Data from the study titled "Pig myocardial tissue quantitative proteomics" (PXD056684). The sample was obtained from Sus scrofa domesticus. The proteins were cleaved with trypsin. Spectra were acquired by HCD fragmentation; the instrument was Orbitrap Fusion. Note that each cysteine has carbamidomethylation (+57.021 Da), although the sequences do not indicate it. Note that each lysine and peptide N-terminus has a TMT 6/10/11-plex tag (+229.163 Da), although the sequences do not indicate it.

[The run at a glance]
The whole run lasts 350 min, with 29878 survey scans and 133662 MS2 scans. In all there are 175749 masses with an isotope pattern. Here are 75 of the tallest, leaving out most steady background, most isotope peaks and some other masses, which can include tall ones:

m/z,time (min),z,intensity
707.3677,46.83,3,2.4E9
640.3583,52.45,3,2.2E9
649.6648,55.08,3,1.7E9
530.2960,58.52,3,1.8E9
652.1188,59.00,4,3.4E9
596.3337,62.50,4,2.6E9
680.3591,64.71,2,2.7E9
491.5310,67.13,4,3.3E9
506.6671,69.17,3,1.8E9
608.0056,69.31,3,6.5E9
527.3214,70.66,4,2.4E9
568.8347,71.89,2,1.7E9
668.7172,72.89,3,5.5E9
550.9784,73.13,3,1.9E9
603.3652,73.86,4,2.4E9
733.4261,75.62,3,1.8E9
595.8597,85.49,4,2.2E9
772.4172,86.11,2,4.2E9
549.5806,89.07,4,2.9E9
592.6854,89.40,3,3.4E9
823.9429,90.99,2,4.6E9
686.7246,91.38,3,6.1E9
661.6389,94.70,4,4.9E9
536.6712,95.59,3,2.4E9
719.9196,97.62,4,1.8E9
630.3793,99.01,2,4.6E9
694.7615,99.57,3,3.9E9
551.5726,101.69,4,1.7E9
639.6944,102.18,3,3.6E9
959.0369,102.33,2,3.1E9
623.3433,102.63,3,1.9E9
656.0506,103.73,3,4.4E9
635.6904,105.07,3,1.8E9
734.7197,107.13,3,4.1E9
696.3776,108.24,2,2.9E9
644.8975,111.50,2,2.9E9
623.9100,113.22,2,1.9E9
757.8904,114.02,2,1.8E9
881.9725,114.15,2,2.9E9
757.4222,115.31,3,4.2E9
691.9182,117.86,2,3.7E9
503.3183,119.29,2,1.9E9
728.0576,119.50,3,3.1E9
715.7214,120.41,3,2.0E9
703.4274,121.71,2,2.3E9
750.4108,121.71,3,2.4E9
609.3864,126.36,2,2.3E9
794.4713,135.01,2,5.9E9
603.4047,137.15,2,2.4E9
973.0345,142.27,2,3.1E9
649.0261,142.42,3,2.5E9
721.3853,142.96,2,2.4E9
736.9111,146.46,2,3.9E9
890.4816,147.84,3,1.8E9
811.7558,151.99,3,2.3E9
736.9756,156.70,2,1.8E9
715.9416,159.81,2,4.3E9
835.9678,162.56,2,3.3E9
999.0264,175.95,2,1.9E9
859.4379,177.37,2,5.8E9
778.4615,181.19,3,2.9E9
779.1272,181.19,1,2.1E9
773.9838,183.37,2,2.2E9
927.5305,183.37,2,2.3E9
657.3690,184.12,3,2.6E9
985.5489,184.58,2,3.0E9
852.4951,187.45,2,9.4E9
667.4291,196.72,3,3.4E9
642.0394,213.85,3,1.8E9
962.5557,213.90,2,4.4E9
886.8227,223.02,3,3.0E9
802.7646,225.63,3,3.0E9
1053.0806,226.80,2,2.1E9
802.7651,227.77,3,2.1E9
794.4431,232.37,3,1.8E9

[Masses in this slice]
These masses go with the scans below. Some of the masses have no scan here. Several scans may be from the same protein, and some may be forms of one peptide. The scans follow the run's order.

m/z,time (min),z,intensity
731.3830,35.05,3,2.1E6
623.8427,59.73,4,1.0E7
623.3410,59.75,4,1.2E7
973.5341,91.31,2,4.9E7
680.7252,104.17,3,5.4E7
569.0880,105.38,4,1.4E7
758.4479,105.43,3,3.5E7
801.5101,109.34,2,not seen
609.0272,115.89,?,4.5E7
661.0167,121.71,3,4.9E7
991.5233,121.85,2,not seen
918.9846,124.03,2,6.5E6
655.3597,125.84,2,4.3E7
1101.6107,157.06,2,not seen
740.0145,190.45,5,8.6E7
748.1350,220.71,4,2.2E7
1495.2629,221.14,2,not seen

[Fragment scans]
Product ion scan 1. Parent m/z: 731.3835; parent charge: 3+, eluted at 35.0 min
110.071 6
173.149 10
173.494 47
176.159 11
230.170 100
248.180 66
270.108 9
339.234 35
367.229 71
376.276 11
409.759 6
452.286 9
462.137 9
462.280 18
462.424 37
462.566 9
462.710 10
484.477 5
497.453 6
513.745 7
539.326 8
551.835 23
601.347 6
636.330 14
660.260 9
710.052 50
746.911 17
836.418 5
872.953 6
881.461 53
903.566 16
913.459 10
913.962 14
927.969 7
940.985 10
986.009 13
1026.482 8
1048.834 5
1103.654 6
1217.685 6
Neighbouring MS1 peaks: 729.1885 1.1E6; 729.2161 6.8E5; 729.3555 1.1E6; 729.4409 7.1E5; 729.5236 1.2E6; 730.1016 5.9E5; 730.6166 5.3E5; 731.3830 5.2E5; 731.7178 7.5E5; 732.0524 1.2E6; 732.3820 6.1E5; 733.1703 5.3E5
Candidate sequences: unidentified

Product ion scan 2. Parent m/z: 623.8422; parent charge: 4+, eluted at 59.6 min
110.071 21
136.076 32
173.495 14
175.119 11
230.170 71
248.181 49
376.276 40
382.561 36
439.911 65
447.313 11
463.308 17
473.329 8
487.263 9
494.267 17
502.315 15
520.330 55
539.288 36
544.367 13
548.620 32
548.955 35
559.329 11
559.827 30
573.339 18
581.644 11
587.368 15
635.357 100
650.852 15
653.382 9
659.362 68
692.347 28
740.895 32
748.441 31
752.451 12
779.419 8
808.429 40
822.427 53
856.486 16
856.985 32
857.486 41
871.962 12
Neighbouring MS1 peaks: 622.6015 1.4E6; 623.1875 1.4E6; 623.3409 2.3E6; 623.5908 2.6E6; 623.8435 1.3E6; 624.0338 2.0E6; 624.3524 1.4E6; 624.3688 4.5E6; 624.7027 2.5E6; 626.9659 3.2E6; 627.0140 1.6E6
Candidate sequences:
  TRADKDGDYYVIN[Deamidated]GSK picked at isotope +2 (probable, 90%)
Matched peaks: 136.076 [imm. Y], 230.170 [whole tag], 376.276 [y1], 382.561 [b6^3], 439.911 [b8^3], 463.308 [y2], 494.267 [b9^3], 502.315 [y3-H2O], 520.330 [y3], 539.288 [internal YYVI], 548.620 [b10^3], 548.955 [b10^3 M+1], 573.339 [b6^2], 581.644 [b11^3], 635.357 [y4], 650.852 [b8-NH3^2], 659.362 [b8^2], 740.895 [b9^2], 748.441 [y5], 822.427 [b10^2], 871.962 [b11^2]

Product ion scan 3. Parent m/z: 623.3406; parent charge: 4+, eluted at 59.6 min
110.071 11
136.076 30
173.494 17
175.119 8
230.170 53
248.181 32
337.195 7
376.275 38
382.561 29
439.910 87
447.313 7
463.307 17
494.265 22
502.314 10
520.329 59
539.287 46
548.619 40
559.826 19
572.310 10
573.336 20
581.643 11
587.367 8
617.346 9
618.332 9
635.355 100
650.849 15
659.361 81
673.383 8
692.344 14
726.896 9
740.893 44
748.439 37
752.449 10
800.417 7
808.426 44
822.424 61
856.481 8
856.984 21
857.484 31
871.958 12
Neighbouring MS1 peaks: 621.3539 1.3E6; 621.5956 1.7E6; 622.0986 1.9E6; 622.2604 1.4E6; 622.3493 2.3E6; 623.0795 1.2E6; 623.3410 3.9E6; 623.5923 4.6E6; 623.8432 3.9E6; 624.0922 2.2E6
Candidate sequences:
  TRADKDGDYYVIN[Deamidated]GSK (secure, 99%)
Matched peaks: 136.076 [imm. Y], 230.170 [whole tag], 337.195 [b4^2], 376.275 [y1], 382.561 [b6^3], 439.910 [b8^3], 463.307 [y2], 494.265 [b9^3], 502.314 [y3-H2O], 520.329 [y3], 539.287 [internal YYVI], 548.619 [b10^3], 573.336 [b6^2], 581.643 [b11^3], 617.346 [y4-H2O], 618.332 [y4-NH3], 635.355 [y4], 650.849 [b8-NH3^2], 659.361 [b8^2], 673.383 [b4], 740.893 [b9^2], 748.439 [y5], 822.424 [b10^2], 871.958 [b11^2]

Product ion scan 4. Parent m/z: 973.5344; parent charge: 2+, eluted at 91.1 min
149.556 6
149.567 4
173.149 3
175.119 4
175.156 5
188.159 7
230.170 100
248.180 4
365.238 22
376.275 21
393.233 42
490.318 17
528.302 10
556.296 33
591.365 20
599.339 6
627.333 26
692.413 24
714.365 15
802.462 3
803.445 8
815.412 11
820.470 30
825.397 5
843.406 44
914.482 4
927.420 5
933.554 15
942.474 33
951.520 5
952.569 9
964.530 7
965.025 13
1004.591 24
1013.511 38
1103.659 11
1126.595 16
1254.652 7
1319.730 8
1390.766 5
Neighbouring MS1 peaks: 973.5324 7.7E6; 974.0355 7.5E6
Candidate sequences:
  YYASEVAIQTTNK (secure, 99%)
Matched peaks: 230.170 [whole tag], 365.238 [a1], 376.275 [y1], 393.233 [b1], 490.318 [y2], 528.302 [a2], 556.296 [b2], 591.365 [y3], 599.339 [a3], 627.333 [b3], 692.413 [y4], 714.365 [b4], 802.462 [y5-H2O], 803.445 [y5-NH3], 815.412 [a5], 820.470 [y5], 825.397 [b5-H2O], 843.406 [b5], 914.482 [a6], 933.554 [y6], 942.474 [b6], 964.530 [parent-H2O^2], 965.025 [parent-NH3^2], 1004.591 [y7], 1013.511 [b7], 1103.659 [y8], 1126.595 [b8], 1254.652 [b9], 1319.730 [y10], 1390.766 [y11]

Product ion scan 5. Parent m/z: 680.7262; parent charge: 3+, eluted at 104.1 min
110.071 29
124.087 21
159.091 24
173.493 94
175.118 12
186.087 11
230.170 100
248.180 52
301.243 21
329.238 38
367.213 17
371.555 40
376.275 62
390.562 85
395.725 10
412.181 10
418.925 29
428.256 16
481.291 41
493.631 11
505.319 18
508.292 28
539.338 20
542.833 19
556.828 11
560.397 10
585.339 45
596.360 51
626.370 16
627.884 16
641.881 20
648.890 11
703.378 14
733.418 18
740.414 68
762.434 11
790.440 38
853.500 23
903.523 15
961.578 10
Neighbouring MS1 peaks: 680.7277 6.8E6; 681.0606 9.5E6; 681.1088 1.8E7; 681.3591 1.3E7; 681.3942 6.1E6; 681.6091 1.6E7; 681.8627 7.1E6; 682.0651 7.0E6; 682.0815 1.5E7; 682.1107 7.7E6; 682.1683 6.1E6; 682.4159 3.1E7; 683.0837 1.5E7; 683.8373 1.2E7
Candidate sequences:
  VPEANIVGQIGHGYK (secure, 99%)
Matched peaks: 110.071 [imm. H], 230.170 [whole tag], 301.243 [a1], 329.238 [b1], 367.213 [y4^2], 376.275 [y1], 395.725 [y5^2], 412.181 [internal PEAN], 539.338 [y2], 596.360 [y3], 626.370 [b4], 733.418 [y4], 740.414 [b5], 790.440 [y5], 853.500 [b6], 903.523 [y6]

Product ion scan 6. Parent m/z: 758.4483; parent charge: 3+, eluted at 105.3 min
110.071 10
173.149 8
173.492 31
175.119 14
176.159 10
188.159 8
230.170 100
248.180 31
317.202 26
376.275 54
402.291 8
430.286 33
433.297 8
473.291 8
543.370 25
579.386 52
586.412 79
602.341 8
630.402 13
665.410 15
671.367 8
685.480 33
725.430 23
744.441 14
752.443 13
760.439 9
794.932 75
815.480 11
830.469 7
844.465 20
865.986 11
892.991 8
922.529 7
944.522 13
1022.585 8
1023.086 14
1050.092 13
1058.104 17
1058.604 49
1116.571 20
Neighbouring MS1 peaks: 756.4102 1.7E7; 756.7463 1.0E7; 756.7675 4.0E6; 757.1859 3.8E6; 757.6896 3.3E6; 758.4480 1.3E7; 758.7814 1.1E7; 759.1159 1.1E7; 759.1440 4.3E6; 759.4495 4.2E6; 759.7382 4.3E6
Candidate sequences:
  SLLSNAEGDKDVPIK (secure, 99%)
Matched peaks: 230.170 [whole tag], 317.202 [b1], 376.275 [y1], 402.291 [a2], 430.286 [b2], 473.291 [internal DK], 543.370 [b3], 579.386 [y6^2], 586.412 [y3], 630.402 [b4], 665.410 [y8^2], 685.480 [y4], 744.441 [b5], 752.443 [parent-H2O^3], 794.932 [b11^2], 815.480 [b6], 844.465 [b12^2], 865.986 [y12^2], 892.991 [b13^2], 922.529 [y13^2], 944.522 [b7], 1116.571 [b9]

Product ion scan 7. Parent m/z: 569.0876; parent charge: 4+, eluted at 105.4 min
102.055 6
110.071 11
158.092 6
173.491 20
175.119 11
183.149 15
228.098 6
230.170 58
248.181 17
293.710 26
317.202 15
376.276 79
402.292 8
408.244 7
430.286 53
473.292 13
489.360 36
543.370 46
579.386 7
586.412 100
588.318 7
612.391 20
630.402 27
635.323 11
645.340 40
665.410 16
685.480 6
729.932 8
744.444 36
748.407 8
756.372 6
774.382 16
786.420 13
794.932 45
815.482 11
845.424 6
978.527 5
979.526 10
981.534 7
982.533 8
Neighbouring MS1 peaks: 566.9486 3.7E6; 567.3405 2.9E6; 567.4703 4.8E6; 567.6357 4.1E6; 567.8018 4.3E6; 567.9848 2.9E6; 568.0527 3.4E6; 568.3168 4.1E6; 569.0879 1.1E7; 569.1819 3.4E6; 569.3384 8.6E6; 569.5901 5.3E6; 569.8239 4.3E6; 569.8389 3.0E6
Same neutral mass as scan 6, at another charge and at about the same time. Recurring here: scan 6's b5, b6, b11^2, y1, y3, y4, y6^2 and y8^2.
Candidate sequences:
  SLLSNAEGDKDVPIK (secure, 99%)
Matched peaks: 102.055 [imm. E], 230.170 [whole tag], 293.710 [y3^2], 317.202 [b1], 376.276 [y1], 402.292 [a2], 430.286 [b2], 473.292 [internal DK], 489.360 [y2], 543.370 [b3], 579.386 [y6^2], 586.412 [y3], 588.318 [internal DKD], 612.391 [b4-H2O], 630.402 [b4], 645.340 [internal GDKD], 665.410 [y8^2], 685.480 [y4], 729.932 [y9^2], 744.444 [b5], 786.420 [b11-NH3^2], 794.932 [b11^2], 815.482 [b6]

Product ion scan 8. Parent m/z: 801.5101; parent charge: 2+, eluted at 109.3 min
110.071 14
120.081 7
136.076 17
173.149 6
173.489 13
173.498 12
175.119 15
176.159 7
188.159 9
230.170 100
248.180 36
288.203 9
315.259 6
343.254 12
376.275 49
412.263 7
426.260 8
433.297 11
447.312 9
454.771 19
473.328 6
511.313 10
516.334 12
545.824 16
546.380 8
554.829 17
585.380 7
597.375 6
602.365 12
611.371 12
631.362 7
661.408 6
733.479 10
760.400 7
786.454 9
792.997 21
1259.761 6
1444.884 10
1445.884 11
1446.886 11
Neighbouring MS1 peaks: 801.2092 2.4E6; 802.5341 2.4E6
Candidate sequences:
  LLEAGRPFIK (probable, 90%)
Matched peaks: 120.081 [imm. F], 230.170 [whole tag], 315.259 [a1], 343.254 [b1], 376.275 [y1], 585.380 [b3], 733.479 [y4], 792.997 [parent-NH3^2], 1259.761 [y9]

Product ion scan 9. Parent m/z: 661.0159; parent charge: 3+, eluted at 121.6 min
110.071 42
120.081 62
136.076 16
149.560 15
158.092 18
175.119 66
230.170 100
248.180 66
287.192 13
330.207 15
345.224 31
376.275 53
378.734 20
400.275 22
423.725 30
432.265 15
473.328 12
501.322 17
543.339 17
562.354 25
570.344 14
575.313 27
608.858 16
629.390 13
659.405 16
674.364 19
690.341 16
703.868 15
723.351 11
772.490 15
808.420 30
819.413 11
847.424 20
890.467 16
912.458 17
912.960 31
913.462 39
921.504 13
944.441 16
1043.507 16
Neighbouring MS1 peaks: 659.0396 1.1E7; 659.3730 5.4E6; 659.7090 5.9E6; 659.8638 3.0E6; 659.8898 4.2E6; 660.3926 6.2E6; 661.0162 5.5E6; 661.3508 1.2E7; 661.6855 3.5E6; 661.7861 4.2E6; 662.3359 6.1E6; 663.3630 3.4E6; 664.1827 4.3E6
Candidate sequences:
  GITCFLVDRDTEGLR (secure, 99%)
Matched peaks: 120.081 [imm. F], 158.092 [y1-NH3], 175.119 [y1], 230.170 [whole tag], 287.192 [b1], 345.224 [y3], 400.275 [b2], 423.725 [y7^2], 473.328 [a3], 501.322 [b3], 575.313 [y5], 690.341 [y6], 703.868 [b10^2], 808.420 [b5], 847.424 [b13^2], 921.504 [b6], 944.441 [y8-NH3], 1043.507 [y9-NH3]

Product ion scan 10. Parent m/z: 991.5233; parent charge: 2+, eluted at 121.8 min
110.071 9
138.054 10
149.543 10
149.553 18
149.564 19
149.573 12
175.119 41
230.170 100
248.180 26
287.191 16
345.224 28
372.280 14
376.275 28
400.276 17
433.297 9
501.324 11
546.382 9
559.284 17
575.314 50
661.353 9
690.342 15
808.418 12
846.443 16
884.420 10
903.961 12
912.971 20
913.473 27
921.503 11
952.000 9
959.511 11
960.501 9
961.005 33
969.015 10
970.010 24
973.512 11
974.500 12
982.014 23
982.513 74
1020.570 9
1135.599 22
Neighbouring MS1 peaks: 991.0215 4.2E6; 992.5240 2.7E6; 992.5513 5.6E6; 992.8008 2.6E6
Candidate sequences:
  GITCFLVDRDTEGLR picked at isotope +1 (secure, 99%)
Matched peaks: 175.119 [y1], 230.170 [whole tag], 287.191 [b1], 345.224 [y3], 372.280 [a2], 400.276 [b2], 501.324 [b3], 575.314 [y5], 661.353 [b4], 690.342 [y6], 808.418 [b5], 846.443 [y7], 903.961 [b14^2], 921.503 [b6], 982.014 [parent-H2O^2], 982.513 [parent-NH3^2], 1020.570 [b7], 1135.599 [b8]

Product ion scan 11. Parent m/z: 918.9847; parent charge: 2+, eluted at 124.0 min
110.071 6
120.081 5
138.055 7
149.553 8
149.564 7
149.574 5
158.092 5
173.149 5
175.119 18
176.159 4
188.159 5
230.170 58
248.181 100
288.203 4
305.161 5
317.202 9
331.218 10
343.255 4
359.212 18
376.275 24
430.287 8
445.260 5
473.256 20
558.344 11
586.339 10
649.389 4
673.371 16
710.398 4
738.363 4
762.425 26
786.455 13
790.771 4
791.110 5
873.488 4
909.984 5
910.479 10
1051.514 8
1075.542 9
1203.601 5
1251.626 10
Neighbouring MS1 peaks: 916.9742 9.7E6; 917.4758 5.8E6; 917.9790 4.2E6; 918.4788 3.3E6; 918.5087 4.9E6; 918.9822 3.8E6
Candidate sequences:
  ENISISSDQLAQFR (secure, 99%)
Matched peaks: 120.081 [imm. F], 158.092 [y1-NH3], 175.119 [y1], 230.170 [whole tag], 305.161 [y2-NH3], 331.218 [a1], 359.212 [b1], 445.260 [a2], 473.256 [b2], 558.344 [a3], 586.339 [b3], 673.371 [b4], 762.425 [y6], 786.455 [b5], 873.488 [b6], 909.984 [parent-H2O^2], 910.479 [parent-NH3^2], 1051.514 [y9], 1075.542 [b8], 1203.601 [b9], 1251.626 [y11]

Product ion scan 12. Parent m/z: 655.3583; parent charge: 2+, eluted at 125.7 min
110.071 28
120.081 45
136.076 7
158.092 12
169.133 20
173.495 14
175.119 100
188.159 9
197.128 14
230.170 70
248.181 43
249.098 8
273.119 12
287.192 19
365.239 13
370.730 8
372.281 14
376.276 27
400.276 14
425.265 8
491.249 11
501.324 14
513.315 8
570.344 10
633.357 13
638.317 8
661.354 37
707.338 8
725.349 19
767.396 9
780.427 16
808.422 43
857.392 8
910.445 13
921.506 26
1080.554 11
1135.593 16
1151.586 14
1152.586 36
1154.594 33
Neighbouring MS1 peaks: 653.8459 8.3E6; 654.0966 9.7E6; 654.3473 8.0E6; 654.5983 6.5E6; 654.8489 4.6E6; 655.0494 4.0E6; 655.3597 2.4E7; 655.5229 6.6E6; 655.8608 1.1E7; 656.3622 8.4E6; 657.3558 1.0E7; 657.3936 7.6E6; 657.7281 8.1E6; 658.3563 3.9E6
Compared with scan 9, this peptide measures about 671.32 Da lighter. The peaks in common include scan 9's b1, b2, b3, b5, b6 and y1.
Candidate sequences:
  GITCFLVDR (secure, 99%)
Matched peaks: 120.081 [imm. F], 158.092 [y1-NH3], 175.119 [y1], 230.170 [whole tag], 273.119 [y2-NH3], 287.192 [b1], 372.281 [a2], 400.276 [b2], 501.324 [b3], 633.357 [a4], 661.354 [b4], 780.427 [a5], 808.422 [b5], 910.445 [y7], 921.506 [b6], 1135.593 [b8]

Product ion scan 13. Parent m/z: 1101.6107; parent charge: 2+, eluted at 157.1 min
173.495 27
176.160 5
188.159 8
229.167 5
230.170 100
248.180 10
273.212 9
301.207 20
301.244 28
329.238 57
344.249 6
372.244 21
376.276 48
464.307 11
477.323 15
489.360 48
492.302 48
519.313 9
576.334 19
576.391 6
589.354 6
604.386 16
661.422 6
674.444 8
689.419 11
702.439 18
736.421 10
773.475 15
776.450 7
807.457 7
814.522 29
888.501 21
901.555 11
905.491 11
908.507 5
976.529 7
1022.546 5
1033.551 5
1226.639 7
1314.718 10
Candidate sequences:
  VYPIAN[Deamidated]GNNQSPIDIK (secure, 99%)
Matched peaks: 230.170 [whole tag], 301.244 [a1], 329.238 [b1], 376.276 [y1], 464.307 [a2], 489.360 [y2], 492.302 [b2], 589.354 [b3], 604.386 [y3], 674.444 [a4], 702.439 [b4], 773.475 [b5], 814.522 [y5], 888.501 [b6], 901.555 [y6], 1314.718 [y10]

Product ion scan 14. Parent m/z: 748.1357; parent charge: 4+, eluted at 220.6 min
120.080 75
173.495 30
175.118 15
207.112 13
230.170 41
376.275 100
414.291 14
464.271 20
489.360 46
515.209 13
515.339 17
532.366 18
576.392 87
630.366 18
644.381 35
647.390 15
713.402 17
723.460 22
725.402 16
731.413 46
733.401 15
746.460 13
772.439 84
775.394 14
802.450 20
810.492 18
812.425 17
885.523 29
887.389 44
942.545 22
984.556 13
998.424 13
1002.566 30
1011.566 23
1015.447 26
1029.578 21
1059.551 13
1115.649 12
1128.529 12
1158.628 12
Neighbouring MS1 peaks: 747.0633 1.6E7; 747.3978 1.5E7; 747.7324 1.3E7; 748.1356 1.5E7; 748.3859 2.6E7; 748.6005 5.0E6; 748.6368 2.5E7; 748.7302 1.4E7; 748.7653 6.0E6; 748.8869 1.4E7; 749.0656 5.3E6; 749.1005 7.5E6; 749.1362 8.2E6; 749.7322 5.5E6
Candidate sequences:
  LATEQLGSFCLSEPSAGSDSFSLK (secure, 99%)
Matched peaks: 120.080 [imm. F], 230.170 [whole tag], 376.275 [y1], 414.291 [b2], 489.360 [y2], 515.209 [internal PSAGSD], 515.339 [b3], 576.392 [y3], 644.381 [b4], 723.460 [y4], 772.439 [b5], 810.492 [y5], 885.523 [b6], 942.545 [b7], 1011.566 [b8-H2O], 1029.578 [b8], 1158.628 [b9-H2O]
Likely interfering peptide: VTEATITGLIQGEEYSFR, 3+, precursor 748.40. Ions: 175.118 [y1], 630.366 [b4], 731.413 [b5], 887.389 [y7], 1002.566 [b8], 1015.447 [y8], 1115.649 [b9], 1128.529 [y9]

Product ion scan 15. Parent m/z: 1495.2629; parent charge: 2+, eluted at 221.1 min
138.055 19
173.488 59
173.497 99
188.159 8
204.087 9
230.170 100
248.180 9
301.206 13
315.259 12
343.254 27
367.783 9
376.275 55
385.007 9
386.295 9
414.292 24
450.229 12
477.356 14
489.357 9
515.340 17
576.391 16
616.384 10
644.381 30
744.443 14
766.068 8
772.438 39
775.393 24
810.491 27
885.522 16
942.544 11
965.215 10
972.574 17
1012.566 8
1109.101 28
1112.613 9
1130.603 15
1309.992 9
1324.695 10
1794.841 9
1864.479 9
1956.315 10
Same neutral mass as scan 14, at another charge. The peaks in common include that scan's b4, b5, b6, b7, y1, y2, y3 and y5.
Candidate sequences:
  LATEQLGSFCLSEPSAGSDSFSLK (secure, 99%)
Matched peaks: 230.170 [whole tag], 315.259 [a1], 343.254 [b1], 376.275 [y1], 386.295 [a2], 414.292 [b2], 489.357 [y2], 515.340 [b3], 576.391 [y3], 616.384 [a4], 644.381 [b4], 744.443 [a5], 772.438 [b5], 810.491 [y5], 885.522 [b6], 942.544 [b7], 1324.695 [y11]

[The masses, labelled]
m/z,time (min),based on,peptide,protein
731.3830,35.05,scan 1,not assigned,-
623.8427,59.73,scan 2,TRADKDGDYYVIN[Deamidated]GSK picked at isotope +2,ACADSB
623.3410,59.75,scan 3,TRADKDGDYYVIN[Deamidated]GSK,ACADSB
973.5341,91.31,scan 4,YYASEVAIQTTNK,ACADSB
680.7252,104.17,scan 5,VPEANIVGQIGHGYK,ACADSB
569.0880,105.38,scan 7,SLLSNAEGDKDVPIK,CA1
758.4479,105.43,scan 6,SLLSNAEGDKDVPIK,CA1
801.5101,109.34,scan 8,LLEAGRPFIK,ACADSB
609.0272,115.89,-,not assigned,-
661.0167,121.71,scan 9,GITCFLVDRDTEGLR,ACADSB
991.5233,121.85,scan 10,GITCFLVDRDTEGLR picked at isotope +1,ACADSB
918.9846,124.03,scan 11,ENISISSDQLAQFR,CA1
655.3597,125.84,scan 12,GITCFLVDR,ACADSB
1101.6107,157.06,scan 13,VYPIAN[Deamidated]GNNQSPIDIK,CA1
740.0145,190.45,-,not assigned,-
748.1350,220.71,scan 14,LATEQLGSFCLSEPSAGSDSFSLK,ACADSB
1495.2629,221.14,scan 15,LATEQLGSFCLSEPSAGSDSFSLK,ACADSB

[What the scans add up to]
- Scans 2, 3, 4, 5, 8, 9, 10, 12, 14 and 15: 7 peptides of Short/branched chain specific acyl-CoA dehydrogenase, mitochondrial (ACADSB, A0A4X1SF08). These scans cover residues 206-245, 271-285, 310-324, 396-405 and 412-424 of its 472 residues.
- Scans 6, 7, 11 and 13: 3 peptides of Carbonic anhydrase (CA1, A0A8D0JYP3). These scans cover residues 26-41 and 221-249 of its 267 residues.